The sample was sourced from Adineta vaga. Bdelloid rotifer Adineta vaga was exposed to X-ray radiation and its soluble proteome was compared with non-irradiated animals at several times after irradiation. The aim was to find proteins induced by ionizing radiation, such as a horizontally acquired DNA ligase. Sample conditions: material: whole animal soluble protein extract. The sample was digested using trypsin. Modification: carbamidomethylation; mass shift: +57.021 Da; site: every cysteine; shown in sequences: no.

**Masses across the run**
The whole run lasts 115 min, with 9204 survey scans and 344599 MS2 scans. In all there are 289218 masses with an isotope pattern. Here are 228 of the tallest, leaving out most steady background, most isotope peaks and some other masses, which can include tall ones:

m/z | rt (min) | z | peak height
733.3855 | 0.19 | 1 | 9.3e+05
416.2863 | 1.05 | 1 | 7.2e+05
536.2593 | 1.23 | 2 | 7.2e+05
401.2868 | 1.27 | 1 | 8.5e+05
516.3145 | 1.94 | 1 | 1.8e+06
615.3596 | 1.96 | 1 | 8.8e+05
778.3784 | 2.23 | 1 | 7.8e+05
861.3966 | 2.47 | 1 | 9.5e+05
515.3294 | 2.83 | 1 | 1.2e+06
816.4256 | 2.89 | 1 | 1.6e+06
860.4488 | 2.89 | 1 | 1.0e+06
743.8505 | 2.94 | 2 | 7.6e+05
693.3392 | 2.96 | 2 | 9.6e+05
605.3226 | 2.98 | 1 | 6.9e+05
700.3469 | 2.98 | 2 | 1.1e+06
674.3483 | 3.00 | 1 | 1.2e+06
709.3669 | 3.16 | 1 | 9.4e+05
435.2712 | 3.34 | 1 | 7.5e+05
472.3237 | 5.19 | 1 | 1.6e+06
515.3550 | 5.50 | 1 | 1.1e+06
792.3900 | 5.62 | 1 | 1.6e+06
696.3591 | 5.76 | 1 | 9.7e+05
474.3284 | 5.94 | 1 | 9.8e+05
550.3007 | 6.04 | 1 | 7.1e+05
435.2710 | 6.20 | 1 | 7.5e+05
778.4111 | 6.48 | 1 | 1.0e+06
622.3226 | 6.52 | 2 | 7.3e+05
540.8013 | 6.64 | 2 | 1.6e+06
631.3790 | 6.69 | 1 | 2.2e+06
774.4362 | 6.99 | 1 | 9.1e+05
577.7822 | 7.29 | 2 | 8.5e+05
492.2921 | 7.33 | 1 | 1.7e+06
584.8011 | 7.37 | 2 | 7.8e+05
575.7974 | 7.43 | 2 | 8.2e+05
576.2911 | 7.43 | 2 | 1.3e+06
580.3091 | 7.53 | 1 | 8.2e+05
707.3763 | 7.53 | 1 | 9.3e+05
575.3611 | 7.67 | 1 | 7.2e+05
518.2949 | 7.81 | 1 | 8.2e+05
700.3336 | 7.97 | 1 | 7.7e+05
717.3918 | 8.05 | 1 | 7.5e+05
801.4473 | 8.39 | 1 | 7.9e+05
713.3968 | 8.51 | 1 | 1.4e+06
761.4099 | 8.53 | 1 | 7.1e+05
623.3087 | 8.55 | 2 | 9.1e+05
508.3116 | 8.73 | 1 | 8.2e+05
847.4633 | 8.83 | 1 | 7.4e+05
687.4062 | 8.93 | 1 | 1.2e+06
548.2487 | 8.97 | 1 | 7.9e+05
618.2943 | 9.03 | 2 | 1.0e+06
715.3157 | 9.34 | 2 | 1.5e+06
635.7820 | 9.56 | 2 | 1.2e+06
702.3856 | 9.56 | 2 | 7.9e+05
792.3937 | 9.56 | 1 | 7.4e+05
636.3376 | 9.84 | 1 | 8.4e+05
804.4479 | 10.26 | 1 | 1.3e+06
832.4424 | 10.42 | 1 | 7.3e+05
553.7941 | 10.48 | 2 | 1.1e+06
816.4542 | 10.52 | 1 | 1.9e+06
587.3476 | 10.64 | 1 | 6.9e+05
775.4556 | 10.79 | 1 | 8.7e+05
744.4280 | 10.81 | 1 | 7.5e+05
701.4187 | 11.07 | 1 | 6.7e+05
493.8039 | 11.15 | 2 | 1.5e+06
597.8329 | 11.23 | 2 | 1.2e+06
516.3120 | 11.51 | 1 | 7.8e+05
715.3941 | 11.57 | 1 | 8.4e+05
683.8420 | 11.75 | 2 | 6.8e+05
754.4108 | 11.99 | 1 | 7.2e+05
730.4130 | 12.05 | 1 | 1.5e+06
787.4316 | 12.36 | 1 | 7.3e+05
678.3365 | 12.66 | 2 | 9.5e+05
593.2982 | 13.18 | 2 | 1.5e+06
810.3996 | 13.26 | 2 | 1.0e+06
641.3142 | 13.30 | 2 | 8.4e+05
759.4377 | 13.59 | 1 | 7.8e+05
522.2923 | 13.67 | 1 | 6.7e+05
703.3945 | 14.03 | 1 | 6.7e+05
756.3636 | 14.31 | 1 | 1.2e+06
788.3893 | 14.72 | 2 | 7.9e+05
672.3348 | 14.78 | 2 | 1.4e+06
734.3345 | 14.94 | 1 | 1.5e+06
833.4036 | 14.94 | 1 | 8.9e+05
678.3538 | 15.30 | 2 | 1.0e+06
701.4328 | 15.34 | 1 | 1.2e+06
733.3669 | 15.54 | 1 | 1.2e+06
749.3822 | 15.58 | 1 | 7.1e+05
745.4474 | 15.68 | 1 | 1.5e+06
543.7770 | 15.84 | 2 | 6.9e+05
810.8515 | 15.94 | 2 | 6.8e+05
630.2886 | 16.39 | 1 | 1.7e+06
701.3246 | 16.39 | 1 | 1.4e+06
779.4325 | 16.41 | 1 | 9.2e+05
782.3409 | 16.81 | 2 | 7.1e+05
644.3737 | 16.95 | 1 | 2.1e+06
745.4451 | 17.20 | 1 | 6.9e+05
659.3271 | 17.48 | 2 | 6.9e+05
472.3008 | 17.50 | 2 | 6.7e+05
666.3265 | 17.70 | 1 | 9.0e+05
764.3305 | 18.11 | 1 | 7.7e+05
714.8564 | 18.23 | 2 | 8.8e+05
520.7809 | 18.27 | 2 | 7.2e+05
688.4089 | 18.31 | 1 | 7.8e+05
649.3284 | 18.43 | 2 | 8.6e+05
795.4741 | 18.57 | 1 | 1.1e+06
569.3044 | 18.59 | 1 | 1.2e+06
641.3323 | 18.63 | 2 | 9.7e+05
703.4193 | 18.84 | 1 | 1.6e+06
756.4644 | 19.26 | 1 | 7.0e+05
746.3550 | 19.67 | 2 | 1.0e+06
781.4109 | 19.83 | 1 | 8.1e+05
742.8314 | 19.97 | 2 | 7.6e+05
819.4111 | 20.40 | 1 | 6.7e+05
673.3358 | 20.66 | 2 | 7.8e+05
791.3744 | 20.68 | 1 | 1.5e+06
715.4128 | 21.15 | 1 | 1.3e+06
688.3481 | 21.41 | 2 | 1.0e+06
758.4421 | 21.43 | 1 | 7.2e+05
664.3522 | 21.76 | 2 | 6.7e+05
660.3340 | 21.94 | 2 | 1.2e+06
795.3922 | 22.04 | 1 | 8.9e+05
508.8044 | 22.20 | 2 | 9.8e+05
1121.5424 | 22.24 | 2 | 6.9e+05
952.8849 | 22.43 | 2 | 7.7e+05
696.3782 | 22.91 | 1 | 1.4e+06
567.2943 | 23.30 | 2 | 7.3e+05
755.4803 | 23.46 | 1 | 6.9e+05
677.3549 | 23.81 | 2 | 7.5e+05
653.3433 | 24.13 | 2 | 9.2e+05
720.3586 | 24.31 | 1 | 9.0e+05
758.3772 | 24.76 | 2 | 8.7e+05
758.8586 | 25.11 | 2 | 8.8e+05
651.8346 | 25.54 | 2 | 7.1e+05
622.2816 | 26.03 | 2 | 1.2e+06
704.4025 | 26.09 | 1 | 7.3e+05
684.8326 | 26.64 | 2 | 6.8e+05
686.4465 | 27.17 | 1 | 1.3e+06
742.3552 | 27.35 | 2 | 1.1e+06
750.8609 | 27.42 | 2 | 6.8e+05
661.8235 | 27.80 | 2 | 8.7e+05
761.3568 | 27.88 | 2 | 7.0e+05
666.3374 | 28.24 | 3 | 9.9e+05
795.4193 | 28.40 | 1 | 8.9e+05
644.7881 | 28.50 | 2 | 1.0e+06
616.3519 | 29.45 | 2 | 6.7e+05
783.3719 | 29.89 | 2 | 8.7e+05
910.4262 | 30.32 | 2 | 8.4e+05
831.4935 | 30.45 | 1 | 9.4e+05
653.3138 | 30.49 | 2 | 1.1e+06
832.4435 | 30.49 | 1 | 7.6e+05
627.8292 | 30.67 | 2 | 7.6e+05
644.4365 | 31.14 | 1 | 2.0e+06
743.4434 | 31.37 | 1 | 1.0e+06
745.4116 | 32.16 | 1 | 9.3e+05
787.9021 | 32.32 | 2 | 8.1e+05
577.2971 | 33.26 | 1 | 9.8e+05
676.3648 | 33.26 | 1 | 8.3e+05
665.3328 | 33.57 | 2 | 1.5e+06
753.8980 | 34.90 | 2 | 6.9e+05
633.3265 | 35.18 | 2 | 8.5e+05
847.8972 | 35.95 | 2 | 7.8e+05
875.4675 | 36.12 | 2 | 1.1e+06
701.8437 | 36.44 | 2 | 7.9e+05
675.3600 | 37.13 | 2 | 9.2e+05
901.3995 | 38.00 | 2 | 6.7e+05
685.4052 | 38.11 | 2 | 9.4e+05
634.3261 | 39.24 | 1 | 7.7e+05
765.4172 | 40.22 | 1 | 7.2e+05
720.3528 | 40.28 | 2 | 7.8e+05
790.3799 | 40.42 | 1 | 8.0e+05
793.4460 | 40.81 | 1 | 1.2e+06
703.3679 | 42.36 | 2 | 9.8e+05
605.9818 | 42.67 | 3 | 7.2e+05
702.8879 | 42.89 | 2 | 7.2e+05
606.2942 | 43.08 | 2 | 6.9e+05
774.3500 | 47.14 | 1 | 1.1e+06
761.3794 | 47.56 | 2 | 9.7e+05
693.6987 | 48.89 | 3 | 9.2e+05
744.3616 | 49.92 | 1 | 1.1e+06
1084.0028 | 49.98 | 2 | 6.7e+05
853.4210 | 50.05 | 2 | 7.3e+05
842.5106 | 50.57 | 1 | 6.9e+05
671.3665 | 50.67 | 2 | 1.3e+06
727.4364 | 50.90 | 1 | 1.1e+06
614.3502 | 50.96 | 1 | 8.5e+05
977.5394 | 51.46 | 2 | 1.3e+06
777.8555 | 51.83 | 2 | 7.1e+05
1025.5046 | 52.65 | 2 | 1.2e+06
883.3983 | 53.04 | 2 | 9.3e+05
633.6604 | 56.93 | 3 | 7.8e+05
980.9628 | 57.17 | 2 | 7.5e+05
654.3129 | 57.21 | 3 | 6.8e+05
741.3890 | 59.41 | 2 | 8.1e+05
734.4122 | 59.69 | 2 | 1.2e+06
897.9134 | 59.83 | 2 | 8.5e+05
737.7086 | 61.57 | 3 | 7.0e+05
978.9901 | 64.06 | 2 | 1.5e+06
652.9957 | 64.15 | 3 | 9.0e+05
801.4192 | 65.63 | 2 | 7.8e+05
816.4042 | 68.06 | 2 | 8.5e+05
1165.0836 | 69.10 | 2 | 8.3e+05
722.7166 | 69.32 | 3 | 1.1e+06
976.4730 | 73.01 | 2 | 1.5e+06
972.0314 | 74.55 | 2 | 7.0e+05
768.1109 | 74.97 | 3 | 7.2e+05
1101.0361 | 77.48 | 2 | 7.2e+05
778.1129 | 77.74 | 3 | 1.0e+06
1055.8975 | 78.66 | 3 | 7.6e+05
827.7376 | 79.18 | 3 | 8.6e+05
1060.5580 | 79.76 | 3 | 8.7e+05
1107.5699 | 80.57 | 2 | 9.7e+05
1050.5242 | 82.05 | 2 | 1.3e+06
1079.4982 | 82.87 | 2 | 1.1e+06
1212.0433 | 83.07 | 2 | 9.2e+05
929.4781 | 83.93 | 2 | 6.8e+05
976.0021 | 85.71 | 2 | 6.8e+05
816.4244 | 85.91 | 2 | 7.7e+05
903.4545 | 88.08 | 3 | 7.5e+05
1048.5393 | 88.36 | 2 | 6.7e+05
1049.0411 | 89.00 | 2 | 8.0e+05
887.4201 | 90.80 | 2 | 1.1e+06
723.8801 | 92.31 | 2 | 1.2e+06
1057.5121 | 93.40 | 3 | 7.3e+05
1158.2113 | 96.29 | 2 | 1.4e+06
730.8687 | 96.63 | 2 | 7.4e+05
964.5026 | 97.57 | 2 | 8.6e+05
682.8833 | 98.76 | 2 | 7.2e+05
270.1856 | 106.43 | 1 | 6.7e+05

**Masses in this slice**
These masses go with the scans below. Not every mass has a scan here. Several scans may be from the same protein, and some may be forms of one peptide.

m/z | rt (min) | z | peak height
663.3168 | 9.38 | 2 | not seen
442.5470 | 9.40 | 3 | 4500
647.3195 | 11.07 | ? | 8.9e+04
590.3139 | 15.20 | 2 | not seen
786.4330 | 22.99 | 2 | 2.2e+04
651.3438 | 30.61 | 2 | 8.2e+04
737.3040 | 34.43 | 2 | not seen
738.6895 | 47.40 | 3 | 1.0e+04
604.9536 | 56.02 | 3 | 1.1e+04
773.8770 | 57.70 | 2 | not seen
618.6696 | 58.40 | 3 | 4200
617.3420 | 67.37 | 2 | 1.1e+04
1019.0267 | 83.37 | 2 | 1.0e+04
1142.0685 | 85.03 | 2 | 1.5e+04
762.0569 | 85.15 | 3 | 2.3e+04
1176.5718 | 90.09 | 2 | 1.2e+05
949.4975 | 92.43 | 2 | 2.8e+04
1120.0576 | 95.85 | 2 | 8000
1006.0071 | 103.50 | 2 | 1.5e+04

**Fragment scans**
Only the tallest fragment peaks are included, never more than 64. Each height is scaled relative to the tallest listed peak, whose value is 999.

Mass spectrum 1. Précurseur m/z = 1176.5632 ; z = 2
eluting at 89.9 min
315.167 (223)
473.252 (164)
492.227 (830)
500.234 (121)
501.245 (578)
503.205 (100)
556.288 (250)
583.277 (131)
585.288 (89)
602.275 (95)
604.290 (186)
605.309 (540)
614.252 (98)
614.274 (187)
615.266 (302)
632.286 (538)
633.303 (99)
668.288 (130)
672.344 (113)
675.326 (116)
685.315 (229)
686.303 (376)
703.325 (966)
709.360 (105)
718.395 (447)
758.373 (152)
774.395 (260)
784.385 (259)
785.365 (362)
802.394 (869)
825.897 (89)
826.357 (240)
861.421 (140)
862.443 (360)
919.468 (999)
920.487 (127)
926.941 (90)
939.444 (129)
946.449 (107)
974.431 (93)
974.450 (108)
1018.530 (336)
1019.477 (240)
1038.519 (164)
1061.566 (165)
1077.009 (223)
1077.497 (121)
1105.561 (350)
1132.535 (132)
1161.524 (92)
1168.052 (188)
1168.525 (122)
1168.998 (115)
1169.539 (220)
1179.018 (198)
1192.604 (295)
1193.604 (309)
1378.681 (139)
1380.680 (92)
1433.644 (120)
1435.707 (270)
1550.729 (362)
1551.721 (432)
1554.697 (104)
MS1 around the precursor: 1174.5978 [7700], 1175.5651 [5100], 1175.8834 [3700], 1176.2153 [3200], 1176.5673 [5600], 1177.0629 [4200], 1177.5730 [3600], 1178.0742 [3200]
Interpretation: SLDWMAVNGWSSVGGSLLGCQK, good
Fragment annotation: 315.167 is internal GGSL | 492.227 is y4 | 605.309 is y5 | 615.266 is b5-18 | 686.303 is b6-18 | 709.360 is y14-18^2+ | 718.395 is y6 | 785.365 is b7-18 | 862.443 is y8 | 919.468 is y9 | 946.449 is a9 | 974.431 is b9 | 1018.530 is y10 | 1105.561 is y11 | 1168.052 is p-17^2+ | 1192.604 is y12 | 1193.604 is y12 13C | 1378.681 is y13 | 1433.644 is b13 | 1435.707 is y14

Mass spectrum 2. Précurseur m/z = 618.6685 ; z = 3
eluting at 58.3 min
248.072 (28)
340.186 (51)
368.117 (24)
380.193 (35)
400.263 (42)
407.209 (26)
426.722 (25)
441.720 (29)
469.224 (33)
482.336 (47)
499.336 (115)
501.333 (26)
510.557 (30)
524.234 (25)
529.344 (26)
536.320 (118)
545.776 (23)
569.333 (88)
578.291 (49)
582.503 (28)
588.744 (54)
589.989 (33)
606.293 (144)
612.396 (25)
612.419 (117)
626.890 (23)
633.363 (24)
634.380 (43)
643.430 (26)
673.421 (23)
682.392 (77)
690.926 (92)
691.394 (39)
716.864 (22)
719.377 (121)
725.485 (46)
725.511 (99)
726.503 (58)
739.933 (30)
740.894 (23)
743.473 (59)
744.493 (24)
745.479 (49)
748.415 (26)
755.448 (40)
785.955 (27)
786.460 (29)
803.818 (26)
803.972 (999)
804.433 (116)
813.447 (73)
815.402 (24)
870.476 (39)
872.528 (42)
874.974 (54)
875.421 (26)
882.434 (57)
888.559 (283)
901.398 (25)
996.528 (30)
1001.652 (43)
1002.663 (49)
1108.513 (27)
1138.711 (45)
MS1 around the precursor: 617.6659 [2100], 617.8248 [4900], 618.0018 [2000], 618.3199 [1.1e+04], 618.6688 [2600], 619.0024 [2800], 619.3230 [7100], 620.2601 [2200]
Interpretation: no reliable match

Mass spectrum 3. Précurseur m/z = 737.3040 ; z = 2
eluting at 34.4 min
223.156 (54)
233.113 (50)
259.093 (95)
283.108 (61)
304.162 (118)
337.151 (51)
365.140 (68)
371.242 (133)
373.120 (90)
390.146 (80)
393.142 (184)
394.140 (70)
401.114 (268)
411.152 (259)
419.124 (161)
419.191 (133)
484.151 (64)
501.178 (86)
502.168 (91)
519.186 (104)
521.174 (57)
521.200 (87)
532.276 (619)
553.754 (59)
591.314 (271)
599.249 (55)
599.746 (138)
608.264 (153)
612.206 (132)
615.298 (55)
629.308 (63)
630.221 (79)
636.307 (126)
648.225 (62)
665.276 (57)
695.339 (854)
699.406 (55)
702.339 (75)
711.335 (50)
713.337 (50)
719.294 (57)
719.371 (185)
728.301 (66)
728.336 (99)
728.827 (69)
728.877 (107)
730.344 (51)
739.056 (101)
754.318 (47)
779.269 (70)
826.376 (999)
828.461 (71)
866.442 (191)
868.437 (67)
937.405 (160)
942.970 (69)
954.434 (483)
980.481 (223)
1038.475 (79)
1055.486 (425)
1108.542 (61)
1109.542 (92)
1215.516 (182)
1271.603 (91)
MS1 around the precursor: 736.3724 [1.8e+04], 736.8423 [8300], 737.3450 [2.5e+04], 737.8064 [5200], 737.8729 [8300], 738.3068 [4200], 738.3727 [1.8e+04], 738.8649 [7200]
Interpretation: EECTQMYLDER, firm
Fragment annotation: 259.093 is b2 | 304.162 is y2 | 390.146 is internal CTQ | 401.114 is b3-18 | 419.124 is b3 | 419.191 is y3 | 502.168 is b4-18 | 519.186 is internal ECTQ | 532.276 is y4 | 599.249 is y9-18^2+ | 599.746 is y9-17^2+ | 608.264 is y9^2+ | 630.221 is b5-18 | 648.225 is b5 | 695.339 is y5 | 728.301 is p-18^2+ | 779.269 is b6 | 826.376 is y6 | 937.405 is y7-17 | 954.434 is y7 | 1038.475 is y8-17 | 1055.486 is y8 | 1215.516 is y9
Further peaks fit a co-eluting peptide: SNYQNFQSSLER/2 at m/z 736.85, with 591.314 is y5 | 719.371 is y6 | 754.318 is b6 | 866.442 is y7 | 980.481 is y8 | 1108.542 is y9 | 1271.603 is y10

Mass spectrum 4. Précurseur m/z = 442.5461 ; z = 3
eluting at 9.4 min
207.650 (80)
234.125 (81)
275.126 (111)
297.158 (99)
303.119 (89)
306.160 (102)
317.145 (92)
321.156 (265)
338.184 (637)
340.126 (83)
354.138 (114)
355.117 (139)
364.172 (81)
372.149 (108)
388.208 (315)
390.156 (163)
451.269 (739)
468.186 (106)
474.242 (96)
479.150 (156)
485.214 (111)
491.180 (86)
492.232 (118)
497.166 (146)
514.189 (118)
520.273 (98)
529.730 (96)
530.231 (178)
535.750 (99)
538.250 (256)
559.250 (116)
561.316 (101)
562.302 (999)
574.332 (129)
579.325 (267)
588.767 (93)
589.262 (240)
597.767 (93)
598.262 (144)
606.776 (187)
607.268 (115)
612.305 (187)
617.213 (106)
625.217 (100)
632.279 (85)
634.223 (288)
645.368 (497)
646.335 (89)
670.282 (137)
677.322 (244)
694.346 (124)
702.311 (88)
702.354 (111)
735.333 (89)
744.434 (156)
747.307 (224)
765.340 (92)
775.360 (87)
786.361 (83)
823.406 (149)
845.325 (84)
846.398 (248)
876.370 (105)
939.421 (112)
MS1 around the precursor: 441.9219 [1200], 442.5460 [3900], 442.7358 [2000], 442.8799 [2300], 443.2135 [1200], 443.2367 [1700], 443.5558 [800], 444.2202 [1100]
Interpretation: IHHDEDQLYR, firm
Fragment annotation: 275.126 is internal HH | 321.156 is y2-17 | 338.184 is y2 | 388.208 is b3 | 390.156 is internal HHD | 451.269 is y3 | 497.166 is internal HDED | 529.730 is y8-17^2+ | 538.250 is y8^2+ | 561.316 is y4-18 | 562.302 is y4-17 | 579.325 is y4 | 597.767 is y9-18^2+ | 598.262 is y9-17^2+ | 606.776 is y9^2+ | 632.279 is b5 | 677.322 is y5-17 | 694.346 is y5 | 747.307 is b6 | 823.406 is y6

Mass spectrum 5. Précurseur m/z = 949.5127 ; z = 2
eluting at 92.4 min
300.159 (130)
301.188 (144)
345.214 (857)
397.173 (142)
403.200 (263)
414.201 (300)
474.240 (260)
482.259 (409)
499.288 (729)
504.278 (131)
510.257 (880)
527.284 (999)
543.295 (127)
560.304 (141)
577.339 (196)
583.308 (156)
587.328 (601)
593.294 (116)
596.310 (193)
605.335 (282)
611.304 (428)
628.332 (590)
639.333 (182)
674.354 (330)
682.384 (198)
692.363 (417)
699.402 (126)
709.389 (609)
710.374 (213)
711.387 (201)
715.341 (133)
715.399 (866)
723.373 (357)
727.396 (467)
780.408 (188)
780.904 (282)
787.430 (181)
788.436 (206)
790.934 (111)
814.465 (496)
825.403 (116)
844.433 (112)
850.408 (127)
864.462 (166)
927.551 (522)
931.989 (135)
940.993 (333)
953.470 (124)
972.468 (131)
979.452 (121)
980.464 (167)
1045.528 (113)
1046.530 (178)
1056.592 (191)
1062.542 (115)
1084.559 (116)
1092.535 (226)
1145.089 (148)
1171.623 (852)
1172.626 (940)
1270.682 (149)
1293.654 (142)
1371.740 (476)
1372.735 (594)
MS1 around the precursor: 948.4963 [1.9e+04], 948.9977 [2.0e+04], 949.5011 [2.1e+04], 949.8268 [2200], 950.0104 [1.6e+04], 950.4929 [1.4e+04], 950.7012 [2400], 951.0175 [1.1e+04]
Interpretation: GLENITVDELVQEITPK, tentative or GLENLTVDELVQEITPK, tentative
Leucine and isoleucine cannot be told apart here.
Fragment annotation for the leading candidate: 300.159 is b3 | 345.214 is y3 | 397.173 is b4-17 | 414.201 is b4 | 499.288 is a5 | 510.257 is b5-17 | 527.284 is b5 | 587.328 is y5 | 611.304 is b6-17 | 628.332 is b6 | 699.402 is a7 | 709.389 is b7-18 | 710.374 is b7-17 | 715.399 is y6 | 727.396 is b7 | 790.934 is y14-18^2+ | 814.465 is y7 | 825.403 is b8-17 | 864.462 is y15^2+ | 927.551 is y8 | 940.993 is p-17^2+ | 953.470 is b9-18 | 1056.592 is y9 | 1084.559 is b10 | 1171.623 is y10 | 1172.626 is y10 13C | 1270.682 is y11 | 1293.654 is b12-18 | 1371.740 is y12 | 1372.735 is y12 13C

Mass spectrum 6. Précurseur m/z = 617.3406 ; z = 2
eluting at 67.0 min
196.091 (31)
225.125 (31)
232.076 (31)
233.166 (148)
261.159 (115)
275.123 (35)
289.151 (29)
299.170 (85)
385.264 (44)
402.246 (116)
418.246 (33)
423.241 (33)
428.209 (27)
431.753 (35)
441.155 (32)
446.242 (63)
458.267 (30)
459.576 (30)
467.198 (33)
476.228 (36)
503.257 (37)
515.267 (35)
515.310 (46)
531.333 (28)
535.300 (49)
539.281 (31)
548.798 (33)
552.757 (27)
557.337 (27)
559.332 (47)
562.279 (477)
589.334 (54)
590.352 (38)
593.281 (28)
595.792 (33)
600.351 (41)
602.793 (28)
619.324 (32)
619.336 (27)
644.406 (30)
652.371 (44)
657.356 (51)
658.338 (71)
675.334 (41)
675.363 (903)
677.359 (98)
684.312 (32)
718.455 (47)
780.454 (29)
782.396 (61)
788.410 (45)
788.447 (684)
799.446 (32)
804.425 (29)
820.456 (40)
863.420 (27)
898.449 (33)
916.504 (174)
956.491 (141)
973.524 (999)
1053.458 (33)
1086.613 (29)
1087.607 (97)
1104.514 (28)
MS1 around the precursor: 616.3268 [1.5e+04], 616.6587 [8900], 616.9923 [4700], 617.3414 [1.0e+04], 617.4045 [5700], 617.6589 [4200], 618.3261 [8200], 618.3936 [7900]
Interpretation: FLGQILCLNR, firm
Fragment annotation: 233.166 is a2 | 261.159 is b2 | 299.170 is internal LGQ | 402.246 is y3 | 418.246 is a4 | 446.242 is b4 | 515.267 is internal QILC | 535.300 is y9-17^2+ | 562.279 is y4 | 658.338 is y5-17 | 675.363 is y5 | 788.447 is y6 | 916.504 is y7 | 956.491 is y8-17 | 973.524 is y8 | 1086.613 is y9

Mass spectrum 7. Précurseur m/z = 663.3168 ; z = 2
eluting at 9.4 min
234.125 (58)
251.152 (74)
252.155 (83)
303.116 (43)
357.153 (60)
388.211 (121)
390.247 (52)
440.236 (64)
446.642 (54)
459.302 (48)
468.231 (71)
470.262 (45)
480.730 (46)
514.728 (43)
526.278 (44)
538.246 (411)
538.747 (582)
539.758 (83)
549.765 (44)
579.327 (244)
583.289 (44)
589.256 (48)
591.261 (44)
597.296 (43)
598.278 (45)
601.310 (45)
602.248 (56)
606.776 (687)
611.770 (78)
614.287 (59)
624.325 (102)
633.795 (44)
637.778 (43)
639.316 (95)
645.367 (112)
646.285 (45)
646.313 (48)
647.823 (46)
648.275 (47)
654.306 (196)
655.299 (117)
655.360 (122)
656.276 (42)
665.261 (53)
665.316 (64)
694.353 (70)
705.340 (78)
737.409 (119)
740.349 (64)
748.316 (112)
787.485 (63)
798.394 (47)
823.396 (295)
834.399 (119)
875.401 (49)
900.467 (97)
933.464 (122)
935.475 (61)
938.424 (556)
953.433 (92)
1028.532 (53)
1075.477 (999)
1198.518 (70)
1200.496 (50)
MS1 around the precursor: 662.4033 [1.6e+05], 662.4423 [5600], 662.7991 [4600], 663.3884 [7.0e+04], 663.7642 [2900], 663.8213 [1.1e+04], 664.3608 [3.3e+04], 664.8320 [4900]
Same neutral mass as scan 4, in a different charge state and at about the same time. The peaks in common include that scan's b3, y4, y5, y6, y8^2+ and y9^2+.
Interpretation: IHHDEDQLYR, firm
Fragment annotation: 251.152 is b2 | 388.211 is b3 | 538.246 is y8^2+ | 579.327 is y4 | 606.776 is y9^2+ | 654.306 is p-18^2+ | 694.353 is y5 | 823.396 is y6 | 938.424 is y7 | 1075.477 is y8

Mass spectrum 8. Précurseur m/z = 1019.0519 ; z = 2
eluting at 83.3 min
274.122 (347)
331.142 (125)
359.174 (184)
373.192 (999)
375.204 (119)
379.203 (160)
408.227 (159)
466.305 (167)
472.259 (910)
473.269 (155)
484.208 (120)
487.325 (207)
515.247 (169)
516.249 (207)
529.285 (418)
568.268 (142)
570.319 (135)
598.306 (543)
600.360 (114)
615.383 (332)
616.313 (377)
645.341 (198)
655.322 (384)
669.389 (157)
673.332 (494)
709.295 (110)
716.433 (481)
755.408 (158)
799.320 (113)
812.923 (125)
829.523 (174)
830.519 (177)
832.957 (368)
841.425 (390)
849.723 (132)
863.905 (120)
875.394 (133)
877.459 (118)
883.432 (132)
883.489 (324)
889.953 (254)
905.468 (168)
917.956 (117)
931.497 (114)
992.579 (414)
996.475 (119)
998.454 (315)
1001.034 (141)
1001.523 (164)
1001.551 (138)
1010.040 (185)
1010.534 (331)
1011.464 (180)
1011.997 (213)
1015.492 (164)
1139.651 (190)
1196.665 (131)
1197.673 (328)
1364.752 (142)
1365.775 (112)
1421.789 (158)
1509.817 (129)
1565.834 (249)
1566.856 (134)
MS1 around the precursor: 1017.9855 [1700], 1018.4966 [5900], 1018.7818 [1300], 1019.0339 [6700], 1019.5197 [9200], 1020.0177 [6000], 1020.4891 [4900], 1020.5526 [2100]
Interpretation: ICVVGSGPAGFYLTQNLLK, good
Fragment annotation: 274.122 is b2 | 359.174 is internal CVV | 373.192 is b3 | 472.259 is b4 | 487.325 is y4 | 529.285 is b5 | 570.319 is y9^2+ | 598.306 is b6-18 | 615.383 is y5 | 616.313 is b6 | 645.341 is a7 | 655.322 is b7-18 | 673.332 is b7 | 716.433 is y6 | 829.523 is y7 | 830.519 is y7 13C | 832.957 is y16^2+ | 841.425 is b9 | 992.579 is y8 | 1010.040 is p-18^2+ | 1010.534 is p-17^2+ | 1139.651 is y9 | 1196.665 is y10 | 1364.752 is y12 | 1421.789 is y13 | 1565.834 is y15

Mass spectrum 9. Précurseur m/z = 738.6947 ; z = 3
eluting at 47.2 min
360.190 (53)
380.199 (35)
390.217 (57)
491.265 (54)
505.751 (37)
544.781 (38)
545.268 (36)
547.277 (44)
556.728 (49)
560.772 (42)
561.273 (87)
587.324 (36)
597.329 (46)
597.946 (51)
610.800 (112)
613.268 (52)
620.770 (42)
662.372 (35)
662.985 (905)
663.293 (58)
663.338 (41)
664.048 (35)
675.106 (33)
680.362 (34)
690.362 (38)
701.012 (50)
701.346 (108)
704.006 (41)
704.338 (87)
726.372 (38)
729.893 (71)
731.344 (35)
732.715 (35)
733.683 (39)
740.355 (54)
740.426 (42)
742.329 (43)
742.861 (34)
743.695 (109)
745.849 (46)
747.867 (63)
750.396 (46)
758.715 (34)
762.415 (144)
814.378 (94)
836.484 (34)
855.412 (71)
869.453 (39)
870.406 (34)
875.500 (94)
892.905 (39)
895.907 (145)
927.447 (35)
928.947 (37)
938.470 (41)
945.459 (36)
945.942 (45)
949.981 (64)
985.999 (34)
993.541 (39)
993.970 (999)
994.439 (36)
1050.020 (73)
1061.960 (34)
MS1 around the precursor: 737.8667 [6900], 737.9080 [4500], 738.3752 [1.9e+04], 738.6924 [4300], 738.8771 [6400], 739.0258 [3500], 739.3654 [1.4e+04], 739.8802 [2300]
Interpretation: NIPVYHCCTGHLGTLTWGK, firm
Fragment annotation: 360.190 is internal PVY | 390.217 is y3 | 491.265 is y4 | 587.324 is b5 | 662.985 is y17^3+ | 745.849 is y13^2+ | 762.415 is y7 | 814.378 is y14^2+ | 875.500 is y8 | 895.907 is y15^2+ | 993.970 is y17^2+
Further peaks fit a co-eluting peptide: RGHVFEEHQVTGTPMFIVK/3 at m/z 738.05, with 597.329 is b5 | 726.372 is b6 | 855.412 is b7 | 993.541 is y9

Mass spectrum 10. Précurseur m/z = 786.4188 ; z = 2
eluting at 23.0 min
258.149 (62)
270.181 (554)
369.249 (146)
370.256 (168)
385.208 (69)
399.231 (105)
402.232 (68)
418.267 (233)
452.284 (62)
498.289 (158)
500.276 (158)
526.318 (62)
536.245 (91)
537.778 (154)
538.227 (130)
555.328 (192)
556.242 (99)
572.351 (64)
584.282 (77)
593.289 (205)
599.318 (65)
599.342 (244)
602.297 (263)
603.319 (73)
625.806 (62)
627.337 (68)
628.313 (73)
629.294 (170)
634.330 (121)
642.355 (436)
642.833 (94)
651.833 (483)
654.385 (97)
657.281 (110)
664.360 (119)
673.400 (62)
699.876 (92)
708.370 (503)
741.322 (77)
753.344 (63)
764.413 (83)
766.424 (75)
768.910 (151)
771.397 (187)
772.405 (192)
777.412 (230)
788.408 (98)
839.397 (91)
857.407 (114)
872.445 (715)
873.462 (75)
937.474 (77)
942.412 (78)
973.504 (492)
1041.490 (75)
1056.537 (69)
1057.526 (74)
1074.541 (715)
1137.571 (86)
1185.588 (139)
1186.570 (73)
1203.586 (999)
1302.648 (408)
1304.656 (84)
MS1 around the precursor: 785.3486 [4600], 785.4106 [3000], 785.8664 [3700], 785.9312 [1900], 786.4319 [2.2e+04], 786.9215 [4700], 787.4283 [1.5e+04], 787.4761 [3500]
Interpretation: GVIVETTTESHTVAK, firm
Fragment annotation: 270.181 is b3 | 369.249 is b4 | 418.267 is y4 | 498.289 is b5 | 537.778 is y10^2+ | 555.328 is y5 | 593.289 is y11-18^2+ | 599.342 is b6 | 602.297 is y11^2+ | 628.313 is b12^2+ | 642.355 is y6 | 642.833 is y12-18^2+ | 651.833 is y12^2+ | 708.370 is y13^2+ | 771.397 is y7 | 777.412 is p-18^2+ | 872.445 is y8 | 973.504 is y9 | 1056.537 is y10-18 | 1057.526 is y10-17 | 1074.541 is y10 | 1185.588 is y11-18 | 1186.570 is y11-17 | 1203.586 is y11 | 1302.648 is y12

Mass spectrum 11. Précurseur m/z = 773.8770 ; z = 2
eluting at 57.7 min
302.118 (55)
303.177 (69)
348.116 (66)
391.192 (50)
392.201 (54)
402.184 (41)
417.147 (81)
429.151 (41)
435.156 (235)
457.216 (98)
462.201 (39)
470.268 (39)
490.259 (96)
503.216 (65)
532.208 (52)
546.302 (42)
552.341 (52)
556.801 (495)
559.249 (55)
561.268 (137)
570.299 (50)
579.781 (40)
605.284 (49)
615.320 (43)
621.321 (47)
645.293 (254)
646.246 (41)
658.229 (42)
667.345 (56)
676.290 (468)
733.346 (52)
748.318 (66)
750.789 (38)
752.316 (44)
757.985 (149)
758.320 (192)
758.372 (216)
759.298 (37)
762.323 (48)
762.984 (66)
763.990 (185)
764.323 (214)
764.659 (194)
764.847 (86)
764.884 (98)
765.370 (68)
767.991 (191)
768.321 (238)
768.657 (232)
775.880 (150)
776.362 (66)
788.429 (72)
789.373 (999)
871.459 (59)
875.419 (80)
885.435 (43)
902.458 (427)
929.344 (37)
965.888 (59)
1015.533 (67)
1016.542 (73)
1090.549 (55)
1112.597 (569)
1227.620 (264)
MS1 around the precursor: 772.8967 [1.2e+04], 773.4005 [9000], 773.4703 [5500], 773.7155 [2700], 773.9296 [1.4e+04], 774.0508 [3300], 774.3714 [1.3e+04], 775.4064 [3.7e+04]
Interpretation: unknown

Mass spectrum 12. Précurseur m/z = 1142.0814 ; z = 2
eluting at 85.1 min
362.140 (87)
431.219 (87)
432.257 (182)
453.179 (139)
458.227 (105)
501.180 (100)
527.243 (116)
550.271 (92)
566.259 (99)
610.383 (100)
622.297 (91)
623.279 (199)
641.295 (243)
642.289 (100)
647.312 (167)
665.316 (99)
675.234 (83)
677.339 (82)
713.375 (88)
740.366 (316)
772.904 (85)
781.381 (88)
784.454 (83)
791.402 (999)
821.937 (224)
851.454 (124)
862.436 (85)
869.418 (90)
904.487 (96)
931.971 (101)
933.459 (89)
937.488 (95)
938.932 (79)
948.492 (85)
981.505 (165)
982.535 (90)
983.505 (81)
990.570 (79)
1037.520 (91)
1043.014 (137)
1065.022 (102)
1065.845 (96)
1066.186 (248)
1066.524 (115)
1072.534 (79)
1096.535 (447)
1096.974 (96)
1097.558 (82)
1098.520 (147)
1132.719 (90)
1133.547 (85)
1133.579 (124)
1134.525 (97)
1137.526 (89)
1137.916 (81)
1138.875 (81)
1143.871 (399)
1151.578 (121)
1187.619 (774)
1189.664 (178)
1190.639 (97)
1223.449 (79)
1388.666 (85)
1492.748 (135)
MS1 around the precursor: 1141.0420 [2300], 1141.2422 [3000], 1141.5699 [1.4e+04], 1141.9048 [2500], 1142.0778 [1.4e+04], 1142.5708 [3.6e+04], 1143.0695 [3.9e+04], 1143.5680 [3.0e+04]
Interpretation: SIGYYGVQIDPWLPFDKER, good
Fragment annotation: 432.257 is y3 | 566.259 is b5-18 | 623.279 is b6-18 | 641.295 is b6 | 740.366 is b7 | 791.402 is y6 | 821.937 is y13^2+ | 904.487 is y7 | 931.971 is y15^2+ | 981.505 is b9 | 1096.535 is b10 | 1133.547 is p-17^2+ | 1187.619 is y9 | 1492.748 is b13

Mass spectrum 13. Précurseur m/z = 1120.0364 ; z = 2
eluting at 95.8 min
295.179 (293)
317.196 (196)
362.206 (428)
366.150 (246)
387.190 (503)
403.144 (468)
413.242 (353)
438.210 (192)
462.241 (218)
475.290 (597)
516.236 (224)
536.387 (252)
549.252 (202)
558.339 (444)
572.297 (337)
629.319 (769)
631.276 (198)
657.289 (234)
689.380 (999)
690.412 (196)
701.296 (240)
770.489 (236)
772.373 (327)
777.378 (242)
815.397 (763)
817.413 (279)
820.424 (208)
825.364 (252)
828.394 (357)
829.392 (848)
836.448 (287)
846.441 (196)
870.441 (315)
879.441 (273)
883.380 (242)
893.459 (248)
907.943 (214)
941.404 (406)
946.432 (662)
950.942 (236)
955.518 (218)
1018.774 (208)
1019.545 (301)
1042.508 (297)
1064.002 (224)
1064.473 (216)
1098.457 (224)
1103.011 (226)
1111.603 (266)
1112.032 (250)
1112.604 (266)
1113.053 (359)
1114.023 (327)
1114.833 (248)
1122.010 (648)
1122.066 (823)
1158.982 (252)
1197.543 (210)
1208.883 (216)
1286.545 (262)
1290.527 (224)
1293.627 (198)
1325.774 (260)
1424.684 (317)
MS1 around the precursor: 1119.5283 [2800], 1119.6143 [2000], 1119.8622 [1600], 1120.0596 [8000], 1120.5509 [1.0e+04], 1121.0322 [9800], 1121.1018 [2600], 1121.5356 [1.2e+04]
Interpretation: LLDASEWMDDQVFDVLTNK, good
Fragment annotation: 362.206 is y3 | 387.190 is internal LDAS | 413.242 is b4 | 475.290 is y4 | 629.319 is b6 | 689.380 is y6 | 815.397 is b7 | 836.448 is y7 | 946.432 is b8 | 1286.545 is b11-18 | 1293.627 is y11 | 1424.684 is y12

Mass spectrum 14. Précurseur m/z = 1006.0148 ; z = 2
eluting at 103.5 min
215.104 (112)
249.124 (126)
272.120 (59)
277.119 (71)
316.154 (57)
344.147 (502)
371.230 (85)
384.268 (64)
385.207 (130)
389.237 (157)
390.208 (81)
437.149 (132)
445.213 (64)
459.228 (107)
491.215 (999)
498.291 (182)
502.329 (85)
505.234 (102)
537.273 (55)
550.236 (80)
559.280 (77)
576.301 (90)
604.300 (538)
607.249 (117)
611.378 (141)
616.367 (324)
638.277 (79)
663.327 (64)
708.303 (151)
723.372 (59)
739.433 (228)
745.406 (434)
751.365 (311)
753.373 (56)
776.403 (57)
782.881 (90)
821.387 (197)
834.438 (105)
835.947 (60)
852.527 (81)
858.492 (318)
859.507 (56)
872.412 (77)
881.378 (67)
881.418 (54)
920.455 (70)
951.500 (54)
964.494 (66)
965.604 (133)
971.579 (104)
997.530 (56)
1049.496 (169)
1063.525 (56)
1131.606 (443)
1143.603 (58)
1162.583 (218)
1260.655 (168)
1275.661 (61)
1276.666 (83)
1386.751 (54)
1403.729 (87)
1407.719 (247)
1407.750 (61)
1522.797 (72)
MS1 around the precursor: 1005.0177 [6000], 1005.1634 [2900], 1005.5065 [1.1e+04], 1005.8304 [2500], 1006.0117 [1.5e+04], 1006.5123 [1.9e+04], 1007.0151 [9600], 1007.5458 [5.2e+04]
Interpretation: DVEFIFECIIENIELK, firm
Fragment annotation: 215.104 is b2 | 249.124 is internal EF-28 | 277.119 is internal EF | 316.154 is a3 | 344.147 is b3 | 371.230 is y3-18 | 389.237 is y3 | 437.149 is internal FEC | 491.215 is b4 | 502.329 is y4 | 537.273 is internal EFIF | 550.236 is internal IFEC | 576.301 is a5 | 604.300 is b5 | 616.367 is y5 | 723.372 is a6 | 745.406 is y6 | 751.365 is b6 | 834.438 is y13^2+ | 858.492 is y7 | 971.579 is y8 | 1131.606 is y9 | 1260.655 is y10 | 1407.719 is y11

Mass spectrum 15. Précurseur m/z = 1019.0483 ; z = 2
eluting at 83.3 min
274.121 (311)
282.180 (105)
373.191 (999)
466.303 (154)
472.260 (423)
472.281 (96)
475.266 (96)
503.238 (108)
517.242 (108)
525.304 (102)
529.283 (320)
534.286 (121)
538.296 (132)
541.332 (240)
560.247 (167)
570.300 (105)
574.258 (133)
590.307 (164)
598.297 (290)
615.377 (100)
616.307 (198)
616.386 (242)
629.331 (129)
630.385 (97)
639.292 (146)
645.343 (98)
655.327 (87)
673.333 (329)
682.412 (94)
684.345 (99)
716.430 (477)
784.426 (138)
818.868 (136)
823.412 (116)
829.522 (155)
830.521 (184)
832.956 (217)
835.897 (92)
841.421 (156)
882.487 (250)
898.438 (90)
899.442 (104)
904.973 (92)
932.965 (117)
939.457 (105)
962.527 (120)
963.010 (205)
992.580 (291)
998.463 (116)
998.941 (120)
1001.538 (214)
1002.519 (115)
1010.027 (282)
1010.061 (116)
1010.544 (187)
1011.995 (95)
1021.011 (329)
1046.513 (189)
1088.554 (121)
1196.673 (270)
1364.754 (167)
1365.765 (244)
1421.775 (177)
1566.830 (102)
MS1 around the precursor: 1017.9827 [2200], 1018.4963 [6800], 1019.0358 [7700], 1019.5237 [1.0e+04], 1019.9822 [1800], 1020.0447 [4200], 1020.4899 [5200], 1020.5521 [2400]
The same precursor as scan 8 and at about the same time. The peaks in common include scan 8's y5, y6, y7, y8, y10, y12, y13 and y16^2+.
Interpretation: ICVVGSGPAGFYLTQNLLK, firm
Fragment annotation: 274.121 is b2 | 373.191 is b3 | 472.260 is b4 | 529.283 is b5 | 598.297 is b6-18 | 615.377 is y5 | 616.307 is b6 | 645.343 is a7 | 655.327 is b7-18 | 673.333 is b7 | 716.430 is y6 | 823.412 is b9-18 | 829.522 is y7 | 832.956 is y16^2+ | 841.421 is b9 | 882.487 is y17^2+ | 898.438 is b10 | 992.580 is y8 | 1010.027 is p-18^2+ | 1010.544 is p-17^2+ | 1196.673 is y10 | 1364.754 is y12 | 1365.765 is y12 13C | 1421.775 is y13

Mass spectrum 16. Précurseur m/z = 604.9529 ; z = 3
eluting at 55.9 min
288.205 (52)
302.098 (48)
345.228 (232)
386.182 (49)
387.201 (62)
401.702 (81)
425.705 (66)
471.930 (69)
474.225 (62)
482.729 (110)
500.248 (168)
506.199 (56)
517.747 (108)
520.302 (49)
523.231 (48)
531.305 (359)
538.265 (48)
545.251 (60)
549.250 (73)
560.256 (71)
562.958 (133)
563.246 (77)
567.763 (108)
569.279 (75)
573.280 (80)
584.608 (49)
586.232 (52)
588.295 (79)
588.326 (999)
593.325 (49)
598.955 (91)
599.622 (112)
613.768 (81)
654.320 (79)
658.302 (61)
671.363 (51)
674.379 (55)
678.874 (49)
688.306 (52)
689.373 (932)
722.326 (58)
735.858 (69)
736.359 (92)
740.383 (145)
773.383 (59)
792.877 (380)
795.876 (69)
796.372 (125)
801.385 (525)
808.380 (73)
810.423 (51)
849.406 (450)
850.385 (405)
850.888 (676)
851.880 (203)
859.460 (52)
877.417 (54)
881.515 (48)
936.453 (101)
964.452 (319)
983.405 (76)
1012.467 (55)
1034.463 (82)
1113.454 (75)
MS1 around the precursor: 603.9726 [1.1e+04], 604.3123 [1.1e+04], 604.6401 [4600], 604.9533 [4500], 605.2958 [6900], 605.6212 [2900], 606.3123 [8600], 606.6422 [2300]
Interpretation: IDDRPGFYCTGWIGR, firm
Fragment annotation: 345.228 is y3 | 482.729 is b8^2+ | 500.248 is b4 | 531.305 is y4 | 588.326 is y5 | 598.955 is p-18^3+ | 654.320 is b6 | 671.363 is y6-18 | 689.373 is y6 | 792.877 is y13^2+ | 801.385 is b7 | 849.406 is y7 | 850.385 is y14^2+ | 850.888 is y14^2+ 13C | 936.453 is a8 | 964.452 is b8 | 1012.467 is y8

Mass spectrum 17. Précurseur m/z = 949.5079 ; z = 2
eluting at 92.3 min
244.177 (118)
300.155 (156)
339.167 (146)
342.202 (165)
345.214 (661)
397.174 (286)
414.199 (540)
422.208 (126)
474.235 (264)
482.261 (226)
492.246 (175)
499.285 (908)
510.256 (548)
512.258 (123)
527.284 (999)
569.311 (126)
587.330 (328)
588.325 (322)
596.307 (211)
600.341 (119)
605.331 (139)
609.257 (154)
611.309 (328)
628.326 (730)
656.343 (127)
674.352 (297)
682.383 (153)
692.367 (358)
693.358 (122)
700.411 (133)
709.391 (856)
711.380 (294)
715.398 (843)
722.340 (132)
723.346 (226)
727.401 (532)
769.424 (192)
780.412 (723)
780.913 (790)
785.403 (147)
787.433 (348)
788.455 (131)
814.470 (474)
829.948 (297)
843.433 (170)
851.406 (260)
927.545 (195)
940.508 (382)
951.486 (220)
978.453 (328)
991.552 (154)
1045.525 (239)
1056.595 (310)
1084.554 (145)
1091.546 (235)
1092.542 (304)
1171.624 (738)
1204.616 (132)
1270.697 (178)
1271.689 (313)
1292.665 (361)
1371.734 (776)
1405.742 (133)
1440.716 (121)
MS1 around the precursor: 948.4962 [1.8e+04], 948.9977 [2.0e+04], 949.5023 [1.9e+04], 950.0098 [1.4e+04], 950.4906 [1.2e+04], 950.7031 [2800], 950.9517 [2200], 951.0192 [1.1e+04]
Interpretation: GLENITVDELVQEITPK, tentative or GLENLTVDELVQEITPK, tentative
Leucine and isoleucine cannot be told apart here.
Fragment annotation for the leading candidate: 300.155 is b3 | 342.202 is internal ELV | 345.214 is y3 | 397.174 is b4-17 | 414.199 is b4 | 499.285 is a5 | 510.256 is b5-17 | 527.284 is b5 | 611.309 is b6-17 | 628.326 is b6 | 709.391 is b7-18 | 715.398 is y6 | 727.401 is b7 | 814.470 is y7 | 927.545 is y8 | 940.508 is p-18^2+ | 1056.595 is y9 | 1084.554 is b10 | 1171.624 is y10 | 1270.697 is y11 | 1371.734 is y12 | 1440.716 is b13
Further peaks fit a co-eluting peptide: TATFAISILQQLDMESK/2 at m/z 948.49, with 492.246 is b5 | 605.331 is b6 | 609.257 is y5 | 692.367 is b7 | 722.340 is y6 | 978.453 is y8 | 1091.546 is y9

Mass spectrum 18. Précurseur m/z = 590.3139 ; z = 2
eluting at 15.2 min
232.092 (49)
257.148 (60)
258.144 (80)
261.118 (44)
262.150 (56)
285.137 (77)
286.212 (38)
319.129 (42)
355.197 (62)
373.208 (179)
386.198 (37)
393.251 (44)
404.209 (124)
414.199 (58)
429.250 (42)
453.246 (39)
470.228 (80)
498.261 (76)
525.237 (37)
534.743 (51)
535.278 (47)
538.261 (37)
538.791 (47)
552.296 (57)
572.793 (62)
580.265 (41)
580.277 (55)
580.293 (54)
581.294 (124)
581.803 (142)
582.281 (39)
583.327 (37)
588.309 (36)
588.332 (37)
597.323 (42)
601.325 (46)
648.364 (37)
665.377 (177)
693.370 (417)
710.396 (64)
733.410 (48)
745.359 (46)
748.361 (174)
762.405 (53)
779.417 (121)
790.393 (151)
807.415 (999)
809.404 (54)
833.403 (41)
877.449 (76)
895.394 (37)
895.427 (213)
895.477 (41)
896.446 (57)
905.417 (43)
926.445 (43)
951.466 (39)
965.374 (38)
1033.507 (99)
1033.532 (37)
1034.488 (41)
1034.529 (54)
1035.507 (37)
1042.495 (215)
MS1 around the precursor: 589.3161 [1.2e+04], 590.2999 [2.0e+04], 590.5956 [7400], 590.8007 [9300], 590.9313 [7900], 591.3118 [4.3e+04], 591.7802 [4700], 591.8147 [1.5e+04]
Interpretation: RPYYINPEK, fair
Fragment annotation: 258.144 is y2-18 | 355.197 is y3-18 | 373.208 is y3 | 404.209 is b6^2+ | 470.228 is y4-17 | 580.293 is b4 | 581.803 is p-17^2+ | 665.377 is a5 | 693.370 is b5 | 748.361 is internal PYYINP | 779.417 is a6 | 790.393 is b6-17 | 807.415 is b6 | 926.445 is y7 | 1033.507 is b8

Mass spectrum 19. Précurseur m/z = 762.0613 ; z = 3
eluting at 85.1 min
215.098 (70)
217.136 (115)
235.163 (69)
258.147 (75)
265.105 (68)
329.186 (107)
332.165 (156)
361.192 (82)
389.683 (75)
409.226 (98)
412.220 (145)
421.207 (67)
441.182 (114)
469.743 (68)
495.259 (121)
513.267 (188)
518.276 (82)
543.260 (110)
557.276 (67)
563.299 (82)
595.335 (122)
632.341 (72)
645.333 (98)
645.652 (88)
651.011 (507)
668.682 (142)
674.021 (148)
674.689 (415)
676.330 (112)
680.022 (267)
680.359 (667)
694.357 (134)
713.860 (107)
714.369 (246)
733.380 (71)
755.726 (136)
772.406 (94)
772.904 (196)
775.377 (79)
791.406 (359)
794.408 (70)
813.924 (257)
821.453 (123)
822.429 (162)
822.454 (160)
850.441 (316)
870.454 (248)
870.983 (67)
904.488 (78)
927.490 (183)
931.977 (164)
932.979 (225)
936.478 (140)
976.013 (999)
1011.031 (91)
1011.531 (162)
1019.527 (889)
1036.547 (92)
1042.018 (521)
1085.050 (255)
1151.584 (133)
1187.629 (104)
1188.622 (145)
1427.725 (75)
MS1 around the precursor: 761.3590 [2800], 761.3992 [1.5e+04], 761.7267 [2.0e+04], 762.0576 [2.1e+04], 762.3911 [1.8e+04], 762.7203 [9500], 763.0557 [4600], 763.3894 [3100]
Interpretation: SIGYYGVQIDPWLPFDKER isolated at M+1, firm
Fragment annotation: 258.147 is b3 | 421.207 is b4 | 676.330 is y5-18 | 694.357 is y5 | 755.726 is p-18^3+ | 772.406 is y12^2+ | 772.904 is y12^2+ 13C | 791.406 is y6 | 850.441 is y14^2+ | 904.488 is y7 | 931.977 is y15^2+ | 1042.018 is y17^2+ | 1187.629 is y9 | 1188.622 is y9 13C

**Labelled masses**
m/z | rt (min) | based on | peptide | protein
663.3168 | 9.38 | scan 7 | IHHDEDQLYR | RING-type domain-containing protein (A0A815BQM9)
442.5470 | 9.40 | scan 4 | IHHDEDQLYR | RING-type domain-containing protein (A0A815BQM9)
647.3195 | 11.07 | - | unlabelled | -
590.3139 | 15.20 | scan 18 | RPYYINPEK (uncertain) | Transcription and mRNA export factor ENY2 (A0A814NQ81), if the peptide is right
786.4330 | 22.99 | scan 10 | GVIVETTTESHTVAK | NADPH:adrenodoxin oxidoreductase, mitochondrial (A0A814SQI3)
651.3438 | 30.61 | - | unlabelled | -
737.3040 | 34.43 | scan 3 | EECTQMYLDER | a variant or close relative of Transcription and mRNA export factor ENY2 (A0A814NQ81)
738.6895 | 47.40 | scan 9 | NIPVYHCCTGHLGTLTWGK | Fatty acyl-CoA reductase (A0A813ZDY8)
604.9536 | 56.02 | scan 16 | IDDRPGFYCTGWIGR | NADPH:adrenodoxin oxidoreductase, mitochondrial (A0A814SQI3)
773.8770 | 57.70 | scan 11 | unlabelled | -
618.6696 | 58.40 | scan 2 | unlabelled | -
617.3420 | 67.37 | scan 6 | FLGQILCLNR | RING-type domain-containing protein (A0A815BQM9)
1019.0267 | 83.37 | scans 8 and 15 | ICVVGSGPAGFYLTQNLLK | NADPH:adrenodoxin oxidoreductase, mitochondrial (A0A814SQI3)
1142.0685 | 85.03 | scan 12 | SIGYYGVQIDPWLPFDKER | NADPH:adrenodoxin oxidoreductase, mitochondrial (A0A814SQI3)
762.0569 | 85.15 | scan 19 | SIGYYGVQIDPWLPFDKER isolated at M+1 | NADPH:adrenodoxin oxidoreductase, mitochondrial (A0A814SQI3)
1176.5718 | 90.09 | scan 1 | SLDWMAVNGWSSVGGSLLGCQK | ATP-dependent 6-phosphofructokinase (A0A814KN69)
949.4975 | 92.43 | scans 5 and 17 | GLENITVDELVQEITPK (I or L uncertain) | Transcription and mRNA export factor ENY2 (A0A814NQ81)
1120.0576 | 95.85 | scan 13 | LLDASEWMDDQVFDVLTNK | Fatty acyl-CoA reductase (A0A813ZDY8)
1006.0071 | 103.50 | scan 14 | DVEFIFECIIENIELK | a variant or close relative of RING-type domain-containing protein (A0A815BQM9)

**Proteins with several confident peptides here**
- Scans 3, 5 and 17: 2 peptides of Transcription and mRNA export factor ENY2 (XAT740_LOCUS18066, A0A814NQ81, Adineta ricciae) or of its close relatives. Scan 18 may belong here too.
- Scans 4, 6, 7 and 14: 3 peptides of RING-type domain-containing protein (EDS130_LOCUS29161, A0A815BQM9, Adineta ricciae) or of its close relatives.
- Scans 8, 10, 12, 15, 16 and 19: 4 peptides of NADPH:adrenodoxin oxidoreductase, mitochondrial (XAT740_LOCUS20943, A0A814SQI3, Adineta ricciae). These scans cover residues 37-55, 356-374, 384-398 and 402-416 of its 493 residues.
- Scans 9 and 13: 2 peptides of Fatty acyl-CoA reductase (XAT740_LOCUS7873, A0A813ZDY8, Adineta ricciae). These scans cover residues 399-417 and 521-539 of its 738 residues.